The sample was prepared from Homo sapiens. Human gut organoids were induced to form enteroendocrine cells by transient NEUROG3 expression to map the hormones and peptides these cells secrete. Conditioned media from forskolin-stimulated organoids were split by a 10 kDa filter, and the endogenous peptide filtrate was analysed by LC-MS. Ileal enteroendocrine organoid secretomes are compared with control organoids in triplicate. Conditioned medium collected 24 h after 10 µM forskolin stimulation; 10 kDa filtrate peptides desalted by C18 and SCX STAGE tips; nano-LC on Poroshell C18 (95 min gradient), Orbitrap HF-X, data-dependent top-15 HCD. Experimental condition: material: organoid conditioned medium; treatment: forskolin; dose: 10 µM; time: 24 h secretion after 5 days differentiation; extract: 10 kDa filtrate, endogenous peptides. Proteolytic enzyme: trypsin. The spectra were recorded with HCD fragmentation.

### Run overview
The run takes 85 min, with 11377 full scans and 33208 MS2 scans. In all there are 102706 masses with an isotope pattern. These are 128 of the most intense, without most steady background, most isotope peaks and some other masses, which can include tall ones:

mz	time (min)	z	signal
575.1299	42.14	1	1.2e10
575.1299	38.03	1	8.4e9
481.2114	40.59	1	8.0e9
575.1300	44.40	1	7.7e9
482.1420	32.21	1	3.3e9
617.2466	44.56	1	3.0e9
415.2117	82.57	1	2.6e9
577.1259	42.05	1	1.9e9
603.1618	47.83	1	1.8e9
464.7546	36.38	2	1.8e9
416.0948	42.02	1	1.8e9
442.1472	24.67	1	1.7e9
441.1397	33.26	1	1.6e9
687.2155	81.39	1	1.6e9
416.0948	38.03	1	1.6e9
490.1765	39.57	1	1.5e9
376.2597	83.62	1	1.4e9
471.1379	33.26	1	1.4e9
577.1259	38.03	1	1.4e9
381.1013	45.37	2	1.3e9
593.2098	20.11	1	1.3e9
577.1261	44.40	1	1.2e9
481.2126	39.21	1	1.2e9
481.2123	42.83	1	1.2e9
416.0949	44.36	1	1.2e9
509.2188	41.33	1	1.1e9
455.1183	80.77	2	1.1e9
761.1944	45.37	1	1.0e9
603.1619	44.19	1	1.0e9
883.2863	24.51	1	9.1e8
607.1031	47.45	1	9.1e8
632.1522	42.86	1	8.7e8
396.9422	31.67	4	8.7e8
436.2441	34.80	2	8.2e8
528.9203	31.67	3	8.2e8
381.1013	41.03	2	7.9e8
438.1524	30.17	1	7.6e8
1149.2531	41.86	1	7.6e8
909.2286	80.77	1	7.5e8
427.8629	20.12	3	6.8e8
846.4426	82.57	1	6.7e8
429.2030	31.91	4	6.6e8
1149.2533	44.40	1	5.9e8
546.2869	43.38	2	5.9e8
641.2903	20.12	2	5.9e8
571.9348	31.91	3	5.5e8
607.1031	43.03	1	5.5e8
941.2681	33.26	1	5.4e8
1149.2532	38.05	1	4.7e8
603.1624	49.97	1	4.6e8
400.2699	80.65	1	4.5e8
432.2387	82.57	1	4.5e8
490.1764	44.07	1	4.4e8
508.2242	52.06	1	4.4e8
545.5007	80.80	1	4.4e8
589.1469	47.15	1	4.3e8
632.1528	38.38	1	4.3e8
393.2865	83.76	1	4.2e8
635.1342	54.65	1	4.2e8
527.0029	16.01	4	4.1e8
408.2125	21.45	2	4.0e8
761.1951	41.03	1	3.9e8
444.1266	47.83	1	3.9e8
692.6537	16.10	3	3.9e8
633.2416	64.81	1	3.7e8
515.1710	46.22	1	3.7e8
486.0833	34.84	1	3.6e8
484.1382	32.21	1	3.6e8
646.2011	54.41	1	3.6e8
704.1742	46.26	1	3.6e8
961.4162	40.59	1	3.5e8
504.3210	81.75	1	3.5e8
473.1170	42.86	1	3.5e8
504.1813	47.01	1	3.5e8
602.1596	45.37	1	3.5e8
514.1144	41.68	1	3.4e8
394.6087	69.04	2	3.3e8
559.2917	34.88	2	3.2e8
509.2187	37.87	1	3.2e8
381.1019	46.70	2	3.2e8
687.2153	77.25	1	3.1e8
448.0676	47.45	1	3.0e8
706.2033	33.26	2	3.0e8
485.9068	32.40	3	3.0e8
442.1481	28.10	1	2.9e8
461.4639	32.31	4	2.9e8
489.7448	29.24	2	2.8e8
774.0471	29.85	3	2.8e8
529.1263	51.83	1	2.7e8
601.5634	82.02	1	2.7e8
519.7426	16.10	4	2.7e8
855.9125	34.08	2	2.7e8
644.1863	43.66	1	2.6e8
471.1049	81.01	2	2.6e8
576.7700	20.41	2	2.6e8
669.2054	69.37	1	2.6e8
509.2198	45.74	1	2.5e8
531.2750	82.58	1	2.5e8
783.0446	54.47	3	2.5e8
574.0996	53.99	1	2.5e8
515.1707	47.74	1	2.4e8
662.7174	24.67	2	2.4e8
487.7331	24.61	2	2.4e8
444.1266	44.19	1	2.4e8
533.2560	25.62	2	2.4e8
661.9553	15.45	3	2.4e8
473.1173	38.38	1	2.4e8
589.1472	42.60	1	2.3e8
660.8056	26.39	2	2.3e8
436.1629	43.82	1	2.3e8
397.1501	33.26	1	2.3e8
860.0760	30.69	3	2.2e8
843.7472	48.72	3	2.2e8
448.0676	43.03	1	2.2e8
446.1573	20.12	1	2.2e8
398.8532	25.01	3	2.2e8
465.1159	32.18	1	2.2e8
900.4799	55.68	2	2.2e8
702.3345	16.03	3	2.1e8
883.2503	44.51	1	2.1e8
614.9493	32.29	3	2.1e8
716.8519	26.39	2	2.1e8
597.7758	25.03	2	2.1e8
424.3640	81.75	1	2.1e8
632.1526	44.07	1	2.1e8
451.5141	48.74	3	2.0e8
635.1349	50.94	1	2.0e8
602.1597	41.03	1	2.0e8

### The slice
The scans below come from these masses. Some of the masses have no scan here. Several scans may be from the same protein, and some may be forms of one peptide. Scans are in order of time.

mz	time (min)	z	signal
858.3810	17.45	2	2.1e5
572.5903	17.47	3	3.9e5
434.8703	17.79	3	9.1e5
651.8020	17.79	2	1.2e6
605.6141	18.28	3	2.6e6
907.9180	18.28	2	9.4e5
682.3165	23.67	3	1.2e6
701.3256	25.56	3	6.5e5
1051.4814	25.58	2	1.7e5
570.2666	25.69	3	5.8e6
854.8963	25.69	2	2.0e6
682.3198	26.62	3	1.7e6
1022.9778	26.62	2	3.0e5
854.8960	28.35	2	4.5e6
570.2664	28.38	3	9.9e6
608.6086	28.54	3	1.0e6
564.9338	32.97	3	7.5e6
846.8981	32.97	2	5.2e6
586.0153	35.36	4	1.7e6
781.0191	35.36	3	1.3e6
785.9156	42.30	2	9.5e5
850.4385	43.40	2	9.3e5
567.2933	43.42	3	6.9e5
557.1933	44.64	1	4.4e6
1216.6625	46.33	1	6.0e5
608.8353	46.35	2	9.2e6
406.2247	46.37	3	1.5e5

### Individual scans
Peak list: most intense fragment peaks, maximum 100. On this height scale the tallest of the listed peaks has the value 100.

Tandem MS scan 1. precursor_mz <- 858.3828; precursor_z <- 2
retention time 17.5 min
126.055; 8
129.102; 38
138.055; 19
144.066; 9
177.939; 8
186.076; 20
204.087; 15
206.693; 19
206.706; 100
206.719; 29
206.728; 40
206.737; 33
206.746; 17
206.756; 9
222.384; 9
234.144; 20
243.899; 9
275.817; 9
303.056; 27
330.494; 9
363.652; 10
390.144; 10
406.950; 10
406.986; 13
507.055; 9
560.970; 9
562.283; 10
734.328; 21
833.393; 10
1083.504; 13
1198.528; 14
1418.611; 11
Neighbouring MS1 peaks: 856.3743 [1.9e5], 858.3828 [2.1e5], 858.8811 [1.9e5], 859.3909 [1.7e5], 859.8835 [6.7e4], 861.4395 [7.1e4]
Sequence: GM[+15.9949]GQKDSYVGDEAQSK
Probability correct: 0.90
From: Actin, cytoplasmic 2 (ACTG1, P63261) (or a close relative)
Peaks accounted for: y2 = 234.14 | y5 = 562.28 | y7 = 734.33 | y8 = 833.39 | y10 = 1083.50 | y11 = 1198.53 | b4 = 390.14 | y1-18 = 129.10 | b14-64 = 1418.61

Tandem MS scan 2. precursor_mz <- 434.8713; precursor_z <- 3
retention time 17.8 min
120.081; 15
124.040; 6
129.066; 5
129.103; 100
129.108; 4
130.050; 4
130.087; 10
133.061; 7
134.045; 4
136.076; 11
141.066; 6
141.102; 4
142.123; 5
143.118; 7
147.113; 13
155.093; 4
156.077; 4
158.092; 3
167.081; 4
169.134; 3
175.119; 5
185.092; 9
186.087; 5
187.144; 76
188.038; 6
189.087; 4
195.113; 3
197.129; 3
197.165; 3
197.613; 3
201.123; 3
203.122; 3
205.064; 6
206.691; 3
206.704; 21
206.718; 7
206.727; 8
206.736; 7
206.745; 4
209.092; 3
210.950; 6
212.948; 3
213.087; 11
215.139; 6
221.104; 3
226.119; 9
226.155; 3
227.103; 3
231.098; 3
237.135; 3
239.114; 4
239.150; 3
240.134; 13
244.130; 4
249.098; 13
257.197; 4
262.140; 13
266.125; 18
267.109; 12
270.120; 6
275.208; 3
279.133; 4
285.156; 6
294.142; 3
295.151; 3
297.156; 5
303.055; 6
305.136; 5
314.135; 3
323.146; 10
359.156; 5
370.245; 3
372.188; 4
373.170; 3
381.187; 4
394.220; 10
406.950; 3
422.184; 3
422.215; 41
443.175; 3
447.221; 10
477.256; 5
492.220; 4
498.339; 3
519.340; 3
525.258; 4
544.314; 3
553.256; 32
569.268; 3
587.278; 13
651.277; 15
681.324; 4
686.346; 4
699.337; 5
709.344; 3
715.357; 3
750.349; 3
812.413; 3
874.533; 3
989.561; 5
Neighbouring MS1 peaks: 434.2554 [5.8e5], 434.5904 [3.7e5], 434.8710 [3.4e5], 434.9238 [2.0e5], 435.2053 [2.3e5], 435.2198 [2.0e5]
Sequence: HQGVMVGM[+15.9949]GQKD
Probability correct: 0.99
From: Actin, cytoplasmic 2 (ACTG1, P63261) (or a close relative)
Peaks accounted for: y1 = 134.05 | y2 = 262.14 | y4 = 447.22 | y6 = 651.28 | y7 = 750.35 | b2 = 266.13 | b3 = 323.15 | b4 = 422.22 | b5 = 553.26 | b7 = 709.34 | y2-18 = 244.13 | y3-18 = 372.19 | y3-17 = 373.17 | y6-64 = 587.28 | y7-64 = 686.35 | b2-17 = 249.10 | b3-18 = 305.14 | a3 = 295.15 | a4 = 394.22 | a5 = 525.26 | int(QGV) = 285.16

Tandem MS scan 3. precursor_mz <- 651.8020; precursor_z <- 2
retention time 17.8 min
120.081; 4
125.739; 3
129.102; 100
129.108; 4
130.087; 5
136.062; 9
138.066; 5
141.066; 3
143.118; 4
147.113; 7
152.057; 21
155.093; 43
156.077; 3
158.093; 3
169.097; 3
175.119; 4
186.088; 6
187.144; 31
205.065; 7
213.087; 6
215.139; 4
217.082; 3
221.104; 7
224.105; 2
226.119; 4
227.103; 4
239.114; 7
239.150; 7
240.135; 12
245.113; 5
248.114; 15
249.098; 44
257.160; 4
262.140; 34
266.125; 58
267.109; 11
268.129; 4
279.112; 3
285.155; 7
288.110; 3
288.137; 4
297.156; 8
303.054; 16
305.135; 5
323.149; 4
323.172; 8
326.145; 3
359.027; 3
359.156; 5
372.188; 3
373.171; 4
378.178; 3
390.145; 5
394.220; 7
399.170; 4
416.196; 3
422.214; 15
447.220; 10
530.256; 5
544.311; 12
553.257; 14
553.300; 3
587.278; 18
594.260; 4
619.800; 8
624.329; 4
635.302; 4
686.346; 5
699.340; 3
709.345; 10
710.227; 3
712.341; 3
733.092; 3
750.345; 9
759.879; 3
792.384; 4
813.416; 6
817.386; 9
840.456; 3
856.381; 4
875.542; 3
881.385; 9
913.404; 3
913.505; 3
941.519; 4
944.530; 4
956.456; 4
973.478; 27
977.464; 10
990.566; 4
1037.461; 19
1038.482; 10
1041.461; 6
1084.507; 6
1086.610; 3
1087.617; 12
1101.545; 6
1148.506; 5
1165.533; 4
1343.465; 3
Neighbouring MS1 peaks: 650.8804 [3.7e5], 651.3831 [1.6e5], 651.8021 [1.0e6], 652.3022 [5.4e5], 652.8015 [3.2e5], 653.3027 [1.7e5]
The same neutral mass as scan 2, at another charge and at about the same time. The peaks in common include that scan's b2, b3, b4, b5, b7, y2, y4 and y7.
Sequence: HQGVMVGM[+15.9949]GQKD
Probability correct: 0.99
From: Actin, cytoplasmic 2 (ACTG1, P63261) (or a close relative)
Peaks accounted for: y2 = 262.14 | y4 = 447.22 | y5 = 594.26 | y6(2+) = 326.15 | y7 = 750.35 | y8 = 881.39 | y11 = 1165.53 | b2 = 266.13 | b3 = 323.15 | b4 = 422.21 | b5 = 553.26 | b7 = 709.35 | b8 = 856.38 | b9 = 913.40 | b10 = 1041.46 | y2-17 = 245.11 | y3-18 = 372.19 | y3-17 = 373.17 | y5-64 = 530.26 | y6-64 = 587.28 | y7-64 = 686.35 | y8-64 = 817.39 | y10-64 = 973.48 | y11-17 = 1148.51 | b2-18 = 248.11 | b2-17 = 249.10 | b3-18 = 305.14 | b6-17 = 635.30 | b8-64 = 792.38 | b10-64 = 977.46 | a4 = 394.22 | prec-64(2+) = 619.80 | int(QGV) = 285.16 | int(GVM) = 288.14 | int(GM[+15.9949]GQ) = 390.15 | int(QGVM) = 416.20

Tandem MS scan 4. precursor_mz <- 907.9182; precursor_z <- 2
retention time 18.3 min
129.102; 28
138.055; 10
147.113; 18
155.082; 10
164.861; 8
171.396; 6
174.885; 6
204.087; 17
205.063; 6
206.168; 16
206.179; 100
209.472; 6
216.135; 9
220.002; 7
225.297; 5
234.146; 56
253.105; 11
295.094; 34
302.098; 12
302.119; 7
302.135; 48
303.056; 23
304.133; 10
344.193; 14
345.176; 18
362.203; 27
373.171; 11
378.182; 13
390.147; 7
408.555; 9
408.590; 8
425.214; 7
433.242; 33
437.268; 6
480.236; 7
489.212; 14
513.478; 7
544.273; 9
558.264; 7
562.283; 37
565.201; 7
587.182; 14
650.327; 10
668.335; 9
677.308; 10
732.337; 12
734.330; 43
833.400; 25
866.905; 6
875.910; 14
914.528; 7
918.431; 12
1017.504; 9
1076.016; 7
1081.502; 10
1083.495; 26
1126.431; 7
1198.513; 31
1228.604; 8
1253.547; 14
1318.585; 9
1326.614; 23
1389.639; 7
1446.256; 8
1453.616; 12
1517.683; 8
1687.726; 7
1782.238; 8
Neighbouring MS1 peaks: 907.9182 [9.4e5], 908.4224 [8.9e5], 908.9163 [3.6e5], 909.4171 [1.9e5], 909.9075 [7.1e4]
Compared with scan 1, the neutral mass is about 99.07 Da heavier. Recurring here: that scan's y2, y5, y7, y8, y10 and y11. Moved by the same mass: scan 1's b4 to 489.21 (b5 here).
Sequence: VGM[+15.9949]GQKDSYVGDEAQSK
Probability correct: 0.99
From: Actin, cytoplasmic 2 (ACTG1, P63261) (or a close relative)
Peaks accounted for: y1 = 147.11 | y2 = 234.15 | y3 = 362.20 | y4 = 433.24 | y5 = 562.28 | y6 = 677.31 | y7 = 734.33 | y8 = 833.40 | y10 = 1083.50 | y11 = 1198.51 | y12 = 1326.61 | b3 = 304.13 | b5 = 489.21 | b7 = 732.34 | b10 = 1081.50 | b12 = 1253.55 | b14 = 1453.62 | y2-18 = 216.14 | y3-18 = 344.19 | y3-17 = 345.18 | y5-18 = 544.27 | b5-64 = 425.21 | b7-64 = 668.34 | b9-64 = 918.43 | b10-64 = 1017.50 | b13-64 = 1318.59 | b15-64 = 1517.68 | a2 = 129.10 | prec-64(2+) = 875.91 | int(GM[+15.9949]) = 205.06 | int(GDE) = 302.10 | int(GM[+15.9949]GQ) = 390.15

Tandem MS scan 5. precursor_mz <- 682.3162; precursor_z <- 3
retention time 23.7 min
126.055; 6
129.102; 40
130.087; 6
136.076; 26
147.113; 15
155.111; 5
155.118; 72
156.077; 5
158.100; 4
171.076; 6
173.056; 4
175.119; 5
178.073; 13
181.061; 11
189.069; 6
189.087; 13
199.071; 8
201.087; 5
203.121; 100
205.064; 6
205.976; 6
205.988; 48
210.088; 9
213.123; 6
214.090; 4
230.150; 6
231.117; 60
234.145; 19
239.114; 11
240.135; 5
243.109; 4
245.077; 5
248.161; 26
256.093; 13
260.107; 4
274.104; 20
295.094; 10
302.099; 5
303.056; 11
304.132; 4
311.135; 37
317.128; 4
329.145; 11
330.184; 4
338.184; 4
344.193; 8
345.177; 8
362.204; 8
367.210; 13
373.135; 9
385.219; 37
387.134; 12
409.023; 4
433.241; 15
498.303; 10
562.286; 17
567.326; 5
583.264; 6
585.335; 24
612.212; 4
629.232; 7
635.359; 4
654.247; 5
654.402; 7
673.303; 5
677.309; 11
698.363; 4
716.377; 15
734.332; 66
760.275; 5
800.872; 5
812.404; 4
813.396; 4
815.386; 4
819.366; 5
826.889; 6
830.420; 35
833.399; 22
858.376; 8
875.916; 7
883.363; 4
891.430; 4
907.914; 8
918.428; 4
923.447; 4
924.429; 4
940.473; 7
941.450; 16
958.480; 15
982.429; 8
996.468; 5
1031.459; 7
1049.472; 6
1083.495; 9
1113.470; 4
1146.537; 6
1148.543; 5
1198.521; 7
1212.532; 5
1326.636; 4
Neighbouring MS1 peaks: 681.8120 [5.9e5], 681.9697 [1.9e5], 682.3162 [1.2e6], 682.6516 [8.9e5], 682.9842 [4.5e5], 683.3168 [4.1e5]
Against scan 4, this peptide measures about 230.10 Da heavier. Shared peaks include that scan's y3, y4, y5, y6, y7, y8, y10 and y11.
Sequence: VMVGM[+15.9949]GQKDSYVGDEAQSK
Probability correct: 0.99
From: Actin, cytoplasmic 2 (ACTG1, P63261) (or a close relative)
Peaks accounted for: y1 = 147.11 | y2 = 234.15 | y3 = 362.20 | y4 = 433.24 | y5 = 562.29 | y6 = 677.31 | y7 = 734.33 | y8 = 833.40 | y9 = 996.47 | y10 = 1083.50 | y11 = 1198.52 | y16(2+) = 858.38 | y17(2+) = 907.91 | b2 = 231.12 | b3 = 330.18 | b10 = 1049.47 | b11 = 1212.53 | y1-18 = 129.10 | y1-17 = 130.09 | y3-18 = 344.19 | y3-17 = 345.18 | y8-18 = 815.39 | y17-64(2+) = 875.92 | b10-18 = 1031.46 | b11-64 = 1148.54 | a2 = 203.12 | int(GDE) = 302.10 | int(VGM[+15.9949]) = 304.13 | int(EAQ-18) = 311.14 | int(EAQ) = 329.15 | int(GDEA) = 373.14 | imm. Y = 136.08

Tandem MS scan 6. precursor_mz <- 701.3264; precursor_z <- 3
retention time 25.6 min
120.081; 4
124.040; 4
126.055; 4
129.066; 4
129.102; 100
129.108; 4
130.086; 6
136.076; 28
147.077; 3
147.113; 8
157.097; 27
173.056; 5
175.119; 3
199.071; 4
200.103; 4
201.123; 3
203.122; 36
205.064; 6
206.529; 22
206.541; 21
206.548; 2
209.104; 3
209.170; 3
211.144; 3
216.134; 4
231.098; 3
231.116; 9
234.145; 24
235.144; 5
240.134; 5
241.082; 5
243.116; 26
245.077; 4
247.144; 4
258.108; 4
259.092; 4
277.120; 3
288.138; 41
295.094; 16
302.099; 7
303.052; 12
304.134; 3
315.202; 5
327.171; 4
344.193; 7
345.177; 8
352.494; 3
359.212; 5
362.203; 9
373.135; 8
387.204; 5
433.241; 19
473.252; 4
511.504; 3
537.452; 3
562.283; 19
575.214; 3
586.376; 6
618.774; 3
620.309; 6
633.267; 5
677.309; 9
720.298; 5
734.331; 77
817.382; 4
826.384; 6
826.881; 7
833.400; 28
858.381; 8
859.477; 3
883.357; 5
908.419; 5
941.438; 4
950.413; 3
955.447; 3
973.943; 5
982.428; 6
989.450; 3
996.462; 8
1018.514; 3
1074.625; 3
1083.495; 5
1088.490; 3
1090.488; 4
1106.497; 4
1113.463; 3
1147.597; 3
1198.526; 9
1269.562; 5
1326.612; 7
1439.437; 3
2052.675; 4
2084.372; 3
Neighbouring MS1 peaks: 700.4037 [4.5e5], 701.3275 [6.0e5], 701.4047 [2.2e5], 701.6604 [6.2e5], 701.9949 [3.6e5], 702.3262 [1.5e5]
Compared with scan 5, this peptide measures about 57.03 Da heavier. Shared peaks include that scan's y5, y6, y7, y8, y9, y10, y11 and y16(2+). Moved by the same mass: scan 5's b3 to 387.20 (b4 here), b10 to 1106.50 (b11 here), b11 to 1269.56 (b12 here).
Sequence: GVMVGM[+15.9949]GQKDSYVGDEAQSK
Probability correct: 0.99
From: Actin, cytoplasmic 2 (ACTG1, P63261) (or a close relative)
Peaks accounted for: y1 = 147.11 | y2 = 234.15 | y3 = 362.20 | y4 = 433.24 | y5 = 562.28 | y6 = 677.31 | y7 = 734.33 | y8 = 833.40 | y9 = 996.46 | y10 = 1083.50 | y11 = 1198.53 | y12 = 1326.61 | y16(2+) = 858.38 | b2 = 157.10 | b3 = 288.14 | b4 = 387.20 | b11 = 1106.50 | b12 = 1269.56 | y1-17 = 130.09 | y2-18 = 216.13 | y3-18 = 344.19 | y3-17 = 345.18 | y16-64(2+) = 826.38 | b11-18 = 1088.49 | a2 = 129.10 | a4 = 359.21 | int(GD) = 173.06 | int(AQ) = 200.10 | int(VM-28) = 203.12 | int(GM[+15.9949]) = 205.06 | int(VM) = 231.12 | int(DE) = 245.08 | int(GDE) = 302.10 | int(VGM[+15.9949]) = 304.13 | int(GDEA) = 373.14 | imm. Y = 136.08 | y16-64(2+) M+1 = 826.88

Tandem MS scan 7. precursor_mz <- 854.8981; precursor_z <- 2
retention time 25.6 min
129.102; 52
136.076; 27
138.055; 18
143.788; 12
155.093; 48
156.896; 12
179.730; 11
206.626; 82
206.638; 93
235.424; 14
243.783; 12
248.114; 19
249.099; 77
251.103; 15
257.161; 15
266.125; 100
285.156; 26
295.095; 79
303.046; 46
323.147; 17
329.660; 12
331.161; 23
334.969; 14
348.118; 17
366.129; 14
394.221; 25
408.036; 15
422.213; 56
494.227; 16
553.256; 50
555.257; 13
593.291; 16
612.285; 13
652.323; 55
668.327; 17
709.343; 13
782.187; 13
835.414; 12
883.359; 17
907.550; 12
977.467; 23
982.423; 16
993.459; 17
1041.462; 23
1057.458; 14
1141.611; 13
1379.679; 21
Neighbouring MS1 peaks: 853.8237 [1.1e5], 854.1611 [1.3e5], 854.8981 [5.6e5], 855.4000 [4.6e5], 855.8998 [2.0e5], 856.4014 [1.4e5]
Relative to scan 2, this peptide measures about 406.19 Da heavier. The peaks in common include scan 2's b2, b3, b4, b5 and b7. Moved by the same mass: that scan's y2 to 668.33 (y6 here), y6 to 1057.46 (y10 here).
Sequence: HQGVMVGM[+15.9949]GQKDSYVG
Probability correct: 0.90
From: Actin, cytoplasmic 2 (ACTG1, P63261) (or a close relative)
Peaks accounted for: y6 = 668.33 | y10 = 1057.46 | b2 = 266.13 | b3 = 323.15 | b4 = 422.21 | b5 = 553.26 | b6 = 652.32 | b7 = 709.34 | b10 = 1041.46 | y9-18 = 982.42 | y10-64 = 993.46 | b2-18 = 248.11 | b2-17 = 249.10 | b10-64 = 977.47 | a4 = 394.22 | int(QGV) = 285.16 | int(KDS) = 331.16 | int(DSY-18) = 348.12 | int(DSY) = 366.13 | int(KDSY) = 494.23 | imm. Y = 136.08

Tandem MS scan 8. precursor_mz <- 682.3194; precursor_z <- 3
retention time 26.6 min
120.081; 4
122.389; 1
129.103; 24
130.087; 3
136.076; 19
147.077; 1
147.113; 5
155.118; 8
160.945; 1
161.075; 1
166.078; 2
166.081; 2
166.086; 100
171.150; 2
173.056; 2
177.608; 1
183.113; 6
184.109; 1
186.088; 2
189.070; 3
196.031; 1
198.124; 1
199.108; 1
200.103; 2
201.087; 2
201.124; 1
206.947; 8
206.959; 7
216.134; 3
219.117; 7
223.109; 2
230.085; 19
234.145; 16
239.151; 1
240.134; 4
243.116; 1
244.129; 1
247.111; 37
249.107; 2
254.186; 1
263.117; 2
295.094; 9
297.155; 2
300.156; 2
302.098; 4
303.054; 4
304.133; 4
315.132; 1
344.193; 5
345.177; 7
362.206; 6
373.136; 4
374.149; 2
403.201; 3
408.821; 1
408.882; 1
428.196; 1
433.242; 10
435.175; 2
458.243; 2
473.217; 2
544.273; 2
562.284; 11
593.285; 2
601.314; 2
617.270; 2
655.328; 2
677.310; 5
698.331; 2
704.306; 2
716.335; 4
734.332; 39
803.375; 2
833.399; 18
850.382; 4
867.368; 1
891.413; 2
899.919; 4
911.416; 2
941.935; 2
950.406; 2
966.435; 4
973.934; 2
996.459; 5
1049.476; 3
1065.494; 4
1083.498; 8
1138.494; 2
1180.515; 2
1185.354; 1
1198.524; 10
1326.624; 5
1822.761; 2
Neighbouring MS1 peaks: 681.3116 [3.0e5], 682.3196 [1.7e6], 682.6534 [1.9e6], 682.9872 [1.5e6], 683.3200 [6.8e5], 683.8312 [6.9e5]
The same precursor as scan 5, but 3 min later. A modification may sit on another residue here, which would move the fragments between the two sites. Shared peaks include scan 5's y4, y5, y6, y7, y8, y9, y10 and y11.
Sequence: VM[+15.9949]VGMGQKDSYVGDEAQSK
Probability correct: 0.99
From: Actin, cytoplasmic 2 (ACTG1, P63261) (or a close relative)
Peaks accounted for: y1 = 147.11 | y2 = 234.15 | y3 = 362.21 | y4 = 433.24 | y5 = 562.28 | y6 = 677.31 | y7 = 734.33 | y8 = 833.40 | y9 = 996.46 | y10 = 1083.50 | y11 = 1198.52 | y12 = 1326.62 | y16(2+) = 850.38 | y17(2+) = 899.92 | b2 = 247.11 | b4 = 403.20 | b10 = 1049.48 | y1-18 = 129.10 | y1-17 = 130.09 | y2-18 = 216.13 | y3-18 = 344.19 | y3-17 = 345.18 | y5-18 = 544.27 | y10-18 = 1065.49 | y11-18 = 1180.52 | y17-17(2+) = 891.41 | b2-64 = 183.11 | b7-64 = 655.33 | b9-17(2+) = 473.22 | a2 = 219.12 | int(GM-28) = 161.08 | int(GD) = 173.06 | int(GQ) = 186.09 | int(GM) = 189.07 | int(AQ) = 200.10 | int(EA) = 201.09 | int(KD) = 244.13 | int(GDE) = 302.10 | int(M[+15.9949]VG) = 304.13 | int(GDEA) = 373.14 | int(GMGQ) = 374.15 | int(M[+15.9949]VGM) = 435.18 | imm. Y = 136.08

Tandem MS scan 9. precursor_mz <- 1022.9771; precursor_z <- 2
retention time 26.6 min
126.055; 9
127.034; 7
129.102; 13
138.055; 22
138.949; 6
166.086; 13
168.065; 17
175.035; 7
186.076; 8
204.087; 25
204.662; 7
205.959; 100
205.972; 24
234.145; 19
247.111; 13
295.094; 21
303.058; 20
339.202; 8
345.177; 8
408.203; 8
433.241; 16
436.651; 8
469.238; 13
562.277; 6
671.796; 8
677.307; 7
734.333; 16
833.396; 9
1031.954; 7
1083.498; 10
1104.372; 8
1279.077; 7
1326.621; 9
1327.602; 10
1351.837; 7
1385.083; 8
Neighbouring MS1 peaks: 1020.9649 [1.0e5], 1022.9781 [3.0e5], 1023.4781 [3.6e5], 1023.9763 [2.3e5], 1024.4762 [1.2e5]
Same neutral mass as scan 8, at another charge and at about the same time. The peaks in common include scan 8's y2, y4, y5, y6, y7, y8, y10 and y12.
Sequence: VM[+15.9949]VGMGQKDSYVGDEAQSK
Probability correct: 0.95
From: Actin, cytoplasmic 2 (ACTG1, P63261) (or a close relative)
Peaks accounted for: y2 = 234.15 | y4 = 433.24 | y5 = 562.28 | y6 = 677.31 | y7 = 734.33 | y8 = 833.40 | y10 = 1083.50 | y12 = 1326.62 | b2 = 247.11 | y1-18 = 129.10 | y3-17 = 345.18 | b4-64 = 339.20

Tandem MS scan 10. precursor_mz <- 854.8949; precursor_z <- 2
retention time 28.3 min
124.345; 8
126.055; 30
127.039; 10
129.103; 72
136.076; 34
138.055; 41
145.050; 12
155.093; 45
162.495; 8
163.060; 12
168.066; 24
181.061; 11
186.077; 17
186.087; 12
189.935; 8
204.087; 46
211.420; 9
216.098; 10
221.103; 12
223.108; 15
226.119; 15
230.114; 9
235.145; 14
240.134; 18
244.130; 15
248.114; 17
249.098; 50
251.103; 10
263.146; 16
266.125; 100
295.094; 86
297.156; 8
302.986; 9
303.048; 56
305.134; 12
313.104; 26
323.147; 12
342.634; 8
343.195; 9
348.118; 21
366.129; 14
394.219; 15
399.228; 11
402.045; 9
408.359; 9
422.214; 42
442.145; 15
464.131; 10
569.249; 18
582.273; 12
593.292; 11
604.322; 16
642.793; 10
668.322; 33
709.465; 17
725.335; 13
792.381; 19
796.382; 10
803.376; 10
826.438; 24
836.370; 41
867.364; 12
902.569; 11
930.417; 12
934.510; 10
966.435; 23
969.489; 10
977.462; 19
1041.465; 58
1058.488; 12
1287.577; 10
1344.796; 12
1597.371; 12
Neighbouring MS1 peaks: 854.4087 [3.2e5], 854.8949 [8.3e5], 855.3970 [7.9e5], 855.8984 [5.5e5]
Same precursor as scan 7, but 3 min later. A modification may sit on another residue here, which would move the fragments between the two sites. Recurring here: scan 7's b2, b3, b4 and b10.
Sequence: HQGVM[+15.9949]VGMGQKDSYVG
Probability correct: 0.99
From: Actin, cytoplasmic 2 (ACTG1, P63261) (or a close relative)
Peaks accounted for: y7 = 796.38 | y12 = 1287.58 | b2 = 266.13 | b3 = 323.15 | b4 = 422.21 | b5 = 569.25 | b6 = 668.32 | b7 = 725.34 | b10 = 1041.47 | b12(2+) = 642.79 | y8-17 = 836.37 | y9-18 = 966.44 | b2-18 = 248.11 | b2-17 = 249.10 | b3-18 = 305.13 | b6-64 = 604.32 | b8-64 = 792.38 | b10-64 = 977.46 | a4 = 394.22 | int(DSY-18) = 348.12 | int(DSY) = 366.13 | imm. Y = 136.08

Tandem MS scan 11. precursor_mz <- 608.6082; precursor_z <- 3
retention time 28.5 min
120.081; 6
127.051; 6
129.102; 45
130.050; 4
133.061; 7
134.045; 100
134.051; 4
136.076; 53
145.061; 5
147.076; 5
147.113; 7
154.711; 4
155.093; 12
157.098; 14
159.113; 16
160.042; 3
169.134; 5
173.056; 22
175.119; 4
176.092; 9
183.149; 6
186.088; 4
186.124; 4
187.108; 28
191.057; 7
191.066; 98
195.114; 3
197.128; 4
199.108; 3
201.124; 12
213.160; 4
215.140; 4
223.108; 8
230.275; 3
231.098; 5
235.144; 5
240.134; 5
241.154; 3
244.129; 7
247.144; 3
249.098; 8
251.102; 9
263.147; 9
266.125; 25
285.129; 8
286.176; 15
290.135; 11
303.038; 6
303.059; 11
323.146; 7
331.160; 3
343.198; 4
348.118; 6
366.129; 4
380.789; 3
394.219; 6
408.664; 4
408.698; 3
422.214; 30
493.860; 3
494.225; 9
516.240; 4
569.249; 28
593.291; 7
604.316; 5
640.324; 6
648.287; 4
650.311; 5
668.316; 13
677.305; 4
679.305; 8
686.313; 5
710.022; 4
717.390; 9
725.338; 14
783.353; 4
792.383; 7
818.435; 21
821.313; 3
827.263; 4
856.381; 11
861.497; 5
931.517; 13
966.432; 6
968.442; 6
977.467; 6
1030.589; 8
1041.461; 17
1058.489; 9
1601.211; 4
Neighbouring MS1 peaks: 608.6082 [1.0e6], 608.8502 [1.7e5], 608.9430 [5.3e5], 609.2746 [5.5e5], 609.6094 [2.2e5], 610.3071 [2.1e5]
Relative to scan 7, the neutral mass is about 115.02 Da heavier. Recurring here: scan 7's b2, b3, b4 and b10. Shifted by that mass: that scan's y6 to 783.35 (y7 here).
Sequence: HQGVM[+15.9949]VGMGQKDSYVGD
Probability correct: 0.99
From: Actin, cytoplasmic 2 (ACTG1, P63261) (or a close relative)
Peaks accounted for: y1 = 134.05 | y2 = 191.07 | y3 = 290.14 | y7 = 783.35 | y9 = 968.44 | b2 = 266.13 | b3 = 323.15 | b4 = 422.21 | b5 = 569.25 | b5(2+) = 285.13 | b6 = 668.32 | b7 = 725.34 | b8 = 856.38 | b10 = 1041.46 | b13(2+) = 686.31 | y2-18 = 173.06 | b2-17 = 249.10 | b6-64 = 604.32 | b6-18 = 650.31 | b8-64 = 792.38 | b10-64 = 977.47 | b13-18(2+) = 677.31 | a4 = 394.22 | a6 = 640.32 | int(GV-28) = 129.10 | int(GV) = 157.10 | int(QG) = 186.09 | int(SY-28) = 223.11 | int(KD) = 244.13 | int(SY) = 251.10 | int(KDS) = 331.16 | int(DSY-18) = 348.12 | int(DSY) = 366.13 | int(KDSY) = 494.23 | imm. Y = 136.08

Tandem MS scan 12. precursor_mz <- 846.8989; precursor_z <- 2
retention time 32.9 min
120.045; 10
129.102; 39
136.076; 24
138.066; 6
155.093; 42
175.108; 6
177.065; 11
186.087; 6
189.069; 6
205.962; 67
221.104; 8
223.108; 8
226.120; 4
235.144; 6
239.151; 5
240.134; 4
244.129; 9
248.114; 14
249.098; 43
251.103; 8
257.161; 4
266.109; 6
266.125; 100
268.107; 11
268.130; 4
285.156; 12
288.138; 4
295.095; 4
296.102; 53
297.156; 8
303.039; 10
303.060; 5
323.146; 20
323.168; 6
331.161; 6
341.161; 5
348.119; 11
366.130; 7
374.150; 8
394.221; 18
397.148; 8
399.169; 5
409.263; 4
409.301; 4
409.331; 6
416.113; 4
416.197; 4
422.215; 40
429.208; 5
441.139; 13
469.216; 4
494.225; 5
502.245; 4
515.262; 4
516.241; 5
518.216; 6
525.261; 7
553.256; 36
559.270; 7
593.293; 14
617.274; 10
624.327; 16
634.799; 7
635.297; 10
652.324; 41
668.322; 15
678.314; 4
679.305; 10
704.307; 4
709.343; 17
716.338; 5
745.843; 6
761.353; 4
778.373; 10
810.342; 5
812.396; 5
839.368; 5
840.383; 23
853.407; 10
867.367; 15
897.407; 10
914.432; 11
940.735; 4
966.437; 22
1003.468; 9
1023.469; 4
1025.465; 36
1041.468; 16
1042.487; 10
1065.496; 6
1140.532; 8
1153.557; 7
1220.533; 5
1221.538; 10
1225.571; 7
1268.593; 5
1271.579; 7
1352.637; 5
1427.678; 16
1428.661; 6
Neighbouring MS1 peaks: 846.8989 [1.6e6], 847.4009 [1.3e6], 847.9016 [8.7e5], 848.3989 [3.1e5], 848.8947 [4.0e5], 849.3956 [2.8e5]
Relative to scan 10, this peptide measures about 15.99 Da lighter. The peaks in common include that scan's b2, b3 and b4. Moved by the same mass, divided by the ion's charge: that scan's b5 to 553.26, b6 to 652.32, b7 to 709.34, b10 to 1025.47, b12(2+) to 634.80.
Sequence: HQGVMVGMGQKDSYVG
Probability correct: 0.99
From: Actin, cytoplasmic 2 (ACTG1, P63261) (or a close relative)
Peaks accounted for: y2 = 175.11 | y6 = 668.32 | y8 = 853.41 | y10 = 1041.47 | y11 = 1140.53 | y12 = 1271.58 | y14 = 1427.68 | y15(2+) = 778.37 | b2 = 266.13 | b3 = 323.15 | b4 = 422.22 | b5 = 553.26 | b6 = 652.32 | b7 = 709.34 | b8 = 840.38 | b9 = 897.41 | b10 = 1025.47 | b11 = 1153.56 | b12 = 1268.59 | b12(2+) = 634.80 | b13(2+) = 678.31 | y9-18 = 966.44 | y13-18 = 1352.64 | b2-18 = 248.11 | b2-17 = 249.10 | b6-17 = 635.30 | a4 = 394.22 | a5 = 525.26 | a6 = 624.33 | a8 = 812.40 | int(QG) = 186.09 | int(GM) = 189.07 | int(SY-28) = 223.11 | int(KD) = 244.13 | int(SY) = 251.10 | int(QK) = 257.16 | int(QGV) = 285.16 | int(GVM) = 288.14 | int(KDS) = 331.16 | int(DSY-18) = 348.12 | int(DSY) = 366.13 | int(GMGQ) = 374.15 | int(QGVM) = 416.20 | int(GQKD) = 429.21 | int(KDSY) = 494.23 | imm. Y = 136.08

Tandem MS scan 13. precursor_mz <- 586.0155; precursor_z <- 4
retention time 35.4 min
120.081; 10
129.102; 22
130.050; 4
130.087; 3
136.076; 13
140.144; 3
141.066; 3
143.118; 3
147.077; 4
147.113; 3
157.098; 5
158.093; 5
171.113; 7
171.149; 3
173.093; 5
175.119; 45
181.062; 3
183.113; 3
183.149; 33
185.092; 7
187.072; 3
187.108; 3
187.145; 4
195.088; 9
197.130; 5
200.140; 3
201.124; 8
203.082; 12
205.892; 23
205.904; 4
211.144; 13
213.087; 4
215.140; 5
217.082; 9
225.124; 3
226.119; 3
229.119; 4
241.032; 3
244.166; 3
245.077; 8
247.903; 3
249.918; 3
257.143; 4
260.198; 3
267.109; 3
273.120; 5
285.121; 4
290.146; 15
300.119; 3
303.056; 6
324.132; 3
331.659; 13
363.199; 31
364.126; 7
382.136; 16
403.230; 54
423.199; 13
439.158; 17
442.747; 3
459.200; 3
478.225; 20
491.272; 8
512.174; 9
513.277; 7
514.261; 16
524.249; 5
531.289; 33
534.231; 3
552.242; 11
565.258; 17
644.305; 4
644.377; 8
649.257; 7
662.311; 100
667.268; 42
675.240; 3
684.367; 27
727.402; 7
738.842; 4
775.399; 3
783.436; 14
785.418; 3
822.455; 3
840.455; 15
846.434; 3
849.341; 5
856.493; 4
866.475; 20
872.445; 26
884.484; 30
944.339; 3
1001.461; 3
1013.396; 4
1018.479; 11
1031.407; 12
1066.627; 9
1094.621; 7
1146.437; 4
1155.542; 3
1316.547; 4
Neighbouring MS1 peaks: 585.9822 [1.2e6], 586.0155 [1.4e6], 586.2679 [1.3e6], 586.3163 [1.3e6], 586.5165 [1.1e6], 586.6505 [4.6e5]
Sequence: DEHGIDPTGTYHGDSDLQLDR
Probability correct: 0.99
From: Tubulin beta chain (TUBB, P07437)
Peaks accounted for: y1 = 175.12 | y2 = 290.15 | y3 = 403.23 | y4 = 531.29 | y5 = 644.38 | y7 = 846.43 | y9 = 1018.48 | y10 = 1155.54 | y13(2+) = 738.84 | b2 = 245.08 | b3 = 382.14 | b4 = 439.16 | b5 = 552.24 | b6 = 667.27 | b16(2+) = 849.34 | y1-17 = 158.09 | y2-17 = 273.12 | y4-18 = 513.28 | y4-17 = 514.26 | y4-18(2+) = 257.14 | y9-17 = 1001.46 | b3-18 = 364.13 | b5-18 = 534.23 | b6-18 = 649.26 | a2 = 217.08 | a5 = 524.25 | int(EHG) = 324.13 | int(HGID) = 423.20 | int(GTYH) = 459.20 | imm. Y = 136.08

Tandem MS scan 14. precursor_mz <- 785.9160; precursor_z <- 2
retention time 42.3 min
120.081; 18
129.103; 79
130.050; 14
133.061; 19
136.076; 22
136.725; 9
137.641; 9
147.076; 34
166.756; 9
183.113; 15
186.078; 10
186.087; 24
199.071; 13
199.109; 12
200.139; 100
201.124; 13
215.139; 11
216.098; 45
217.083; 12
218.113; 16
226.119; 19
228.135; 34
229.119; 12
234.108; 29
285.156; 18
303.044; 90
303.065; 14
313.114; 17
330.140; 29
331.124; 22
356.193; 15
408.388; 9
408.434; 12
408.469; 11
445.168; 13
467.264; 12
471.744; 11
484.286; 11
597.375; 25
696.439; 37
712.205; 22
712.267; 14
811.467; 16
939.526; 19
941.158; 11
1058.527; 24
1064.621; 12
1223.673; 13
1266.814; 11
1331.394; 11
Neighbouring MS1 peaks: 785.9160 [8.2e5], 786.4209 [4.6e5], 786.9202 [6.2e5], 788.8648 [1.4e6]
Sequence: NIGAKLVQDVANNTN
Probability correct: 0.99
From: 60 kDa heat shock protein, mitochondrial (HSPD1, P10809)
Peaks accounted for: y1 = 133.06 | y2 = 234.11 | b2 = 228.14 | b3 = 285.16 | b4 = 356.19 | b5 = 484.29 | b6 = 597.38 | b7 = 696.44 | b9 = 939.53 | b12 = 1223.67 | y2-18 = 216.10 | y2-17 = 217.08 | y3-18 = 330.14 | y3-17 = 331.12 | y4-17 = 445.17 | b5-17 = 467.26 | a2 = 200.14 | int(AN) = 186.09

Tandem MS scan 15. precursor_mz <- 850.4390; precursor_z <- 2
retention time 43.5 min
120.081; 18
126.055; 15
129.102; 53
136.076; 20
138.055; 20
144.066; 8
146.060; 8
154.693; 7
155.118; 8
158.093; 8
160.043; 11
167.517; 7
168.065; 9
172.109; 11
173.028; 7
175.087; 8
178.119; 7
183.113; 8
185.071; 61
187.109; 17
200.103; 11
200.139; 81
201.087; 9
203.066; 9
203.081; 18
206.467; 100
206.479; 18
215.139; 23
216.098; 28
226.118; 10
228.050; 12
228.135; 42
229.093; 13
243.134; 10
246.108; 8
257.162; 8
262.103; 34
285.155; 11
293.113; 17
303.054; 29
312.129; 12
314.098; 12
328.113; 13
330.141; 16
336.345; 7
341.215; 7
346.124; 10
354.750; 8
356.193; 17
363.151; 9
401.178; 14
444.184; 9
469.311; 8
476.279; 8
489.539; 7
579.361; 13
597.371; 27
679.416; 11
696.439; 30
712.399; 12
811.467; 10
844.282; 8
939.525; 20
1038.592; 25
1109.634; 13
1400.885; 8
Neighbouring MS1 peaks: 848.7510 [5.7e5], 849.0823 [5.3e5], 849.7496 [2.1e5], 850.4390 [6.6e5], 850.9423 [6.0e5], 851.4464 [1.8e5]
Relative to scan 14, the neutral mass is about 129.05 Da heavier. The peaks in common include scan 14's b2, b3, b4, b6, b7 and b9. Moved by the same mass: that scan's y1 to 262.10 (y2 here), y2 to 363.15 (y3 here).
Sequence: NIGAKLVQDVANNTNE
Probability correct: 0.99
From: 60 kDa heat shock protein, mitochondrial (HSPD1, P10809)
Peaks accounted for: y2 = 262.10 | y3 = 363.15 | b2 = 228.14 | b3 = 285.16 | b4 = 356.19 | b6 = 597.37 | b7 = 696.44 | b9 = 939.53 | b10 = 1038.59 | b11 = 1109.63 | y3-17 = 346.12 | b6-18 = 579.36 | b7-17 = 679.42 | a2 = 200.14 | a3 = 257.16 | int(NNT-18) = 312.13 | int(NNT) = 330.14 | int(ANNT) = 401.18 | int(NNTN) = 444.18 | int(KLVQ) = 469.31

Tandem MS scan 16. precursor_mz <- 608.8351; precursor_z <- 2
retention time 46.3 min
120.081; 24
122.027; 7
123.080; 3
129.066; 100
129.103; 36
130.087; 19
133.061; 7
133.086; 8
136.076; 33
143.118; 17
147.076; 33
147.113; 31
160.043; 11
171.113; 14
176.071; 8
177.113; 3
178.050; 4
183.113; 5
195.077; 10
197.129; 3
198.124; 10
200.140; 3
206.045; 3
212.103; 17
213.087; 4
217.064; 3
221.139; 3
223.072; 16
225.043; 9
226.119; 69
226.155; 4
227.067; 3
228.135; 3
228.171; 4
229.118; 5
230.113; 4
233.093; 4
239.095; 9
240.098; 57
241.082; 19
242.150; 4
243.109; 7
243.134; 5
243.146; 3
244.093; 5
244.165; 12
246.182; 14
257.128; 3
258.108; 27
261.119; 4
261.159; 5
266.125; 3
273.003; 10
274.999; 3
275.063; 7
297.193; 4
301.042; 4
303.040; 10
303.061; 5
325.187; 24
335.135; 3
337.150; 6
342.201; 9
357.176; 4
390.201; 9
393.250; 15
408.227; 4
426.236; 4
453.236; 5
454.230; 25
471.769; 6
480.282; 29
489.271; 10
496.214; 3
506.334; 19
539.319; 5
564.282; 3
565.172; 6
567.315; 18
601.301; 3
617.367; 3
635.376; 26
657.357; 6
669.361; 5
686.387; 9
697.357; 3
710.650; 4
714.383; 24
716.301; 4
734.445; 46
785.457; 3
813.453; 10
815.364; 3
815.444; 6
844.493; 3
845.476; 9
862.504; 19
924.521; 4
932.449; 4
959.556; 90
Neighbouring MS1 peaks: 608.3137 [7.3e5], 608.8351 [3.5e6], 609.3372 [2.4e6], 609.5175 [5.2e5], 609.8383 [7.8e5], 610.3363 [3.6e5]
Sequence: EQPQVELFVK
Probability correct: 0.99
From: Chloride intracellular channel protein 1 (CLIC1, O00299)
Peaks accounted for: y1 = 147.11 | y2 = 246.18 | y3 = 393.25 | y4 = 506.33 | y5 = 635.38 | y6 = 734.45 | y7 = 862.50 | y8 = 959.56 | y8(2+) = 480.28 | b2 = 258.11 | y1-18 = 129.10 | y1-17 = 130.09 | y2-18 = 228.17 | y5-18 = 617.37 | y7-18 = 844.49 | y7-17 = 845.48 | y8-17(2+) = 471.77 | b2-18 = 240.10 | b2-17 = 241.08 | b3-18 = 337.15 | b5-18 = 564.28 | a2 = 230.11 | int(PQV) = 325.19 | int(VEL) = 342.20 | int(QVE) = 357.18 | int(ELF) = 390.20 | int(PQVE) = 454.23 | int(VELF) = 489.27 | int(PQVEL) = 567.32 | int(PQVELF) = 714.38 | imm. F = 120.08

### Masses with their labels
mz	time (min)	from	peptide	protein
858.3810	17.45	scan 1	GM[+15.9949]GQKDSYVGDEAQSK	ACTG1 (or a close relative)
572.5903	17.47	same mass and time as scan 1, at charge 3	GM[+15.9949]GQKDSYVGDEAQSK	ACTG1 (or a close relative)
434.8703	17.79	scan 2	HQGVMVGM[+15.9949]GQKD	ACTG1 (or a close relative)
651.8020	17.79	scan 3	HQGVMVGM[+15.9949]GQKD	ACTG1 (or a close relative)
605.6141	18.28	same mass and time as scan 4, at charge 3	VGM[+15.9949]GQKDSYVGDEAQSK	ACTG1 (or a close relative)
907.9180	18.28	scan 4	VGM[+15.9949]GQKDSYVGDEAQSK	ACTG1 (or a close relative)
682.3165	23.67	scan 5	VMVGM[+15.9949]GQKDSYVGDEAQSK	ACTG1 (or a close relative)
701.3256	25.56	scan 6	GVMVGM[+15.9949]GQKDSYVGDEAQSK	ACTG1 (or a close relative)
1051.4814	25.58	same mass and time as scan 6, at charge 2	GVMVGM[+15.9949]GQKDSYVGDEAQSK	ACTG1 (or a close relative)
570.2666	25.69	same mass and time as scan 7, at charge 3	HQGVMVGM[+15.9949]GQKDSYVG	ACTG1 (or a close relative)
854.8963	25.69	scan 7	HQGVMVGM[+15.9949]GQKDSYVG	ACTG1 (or a close relative)
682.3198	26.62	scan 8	VM[+15.9949]VGMGQKDSYVGDEAQSK	ACTG1 (or a close relative)
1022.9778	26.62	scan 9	VM[+15.9949]VGMGQKDSYVGDEAQSK	ACTG1 (or a close relative)
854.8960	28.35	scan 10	HQGVM[+15.9949]VGMGQKDSYVG	ACTG1 (or a close relative)
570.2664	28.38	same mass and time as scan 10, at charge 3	HQGVM[+15.9949]VGMGQKDSYVG	ACTG1 (or a close relative)
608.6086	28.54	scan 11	HQGVM[+15.9949]VGMGQKDSYVGD	ACTG1 (or a close relative)
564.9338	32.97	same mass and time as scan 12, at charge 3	HQGVMVGMGQKDSYVG	ACTG1 (or a close relative)
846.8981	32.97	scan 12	HQGVMVGMGQKDSYVG	ACTG1 (or a close relative)
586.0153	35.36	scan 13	DEHGIDPTGTYHGDSDLQLDR	TUBB
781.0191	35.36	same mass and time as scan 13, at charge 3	DEHGIDPTGTYHGDSDLQLDR	TUBB
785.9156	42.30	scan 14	NIGAKLVQDVANNTN	HSPD1
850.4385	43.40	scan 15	NIGAKLVQDVANNTNE	HSPD1
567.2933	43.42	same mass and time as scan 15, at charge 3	NIGAKLVQDVANNTNE	HSPD1
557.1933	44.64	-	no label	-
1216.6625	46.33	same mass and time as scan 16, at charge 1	EQPQVELFVK	CLIC1
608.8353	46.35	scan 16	EQPQVELFVK	CLIC1
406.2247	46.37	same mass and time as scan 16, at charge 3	EQPQVELFVK	CLIC1

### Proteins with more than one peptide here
- Scans 1, 2, 3, 4, 5, 6, 7, 8, 9, 10, 11 and 12: 7 peptides of Actin, cytoplasmic 2 (ACTG1, P63261). These scans cover residues 40-61 of its 375 residues. Each could also come from a close relative.
- Scans 14 and 15: 2 peptides of 60 kDa heat shock protein, mitochondrial (HSPD1, P10809). These scans cover residues 92-107 of its 573 residues.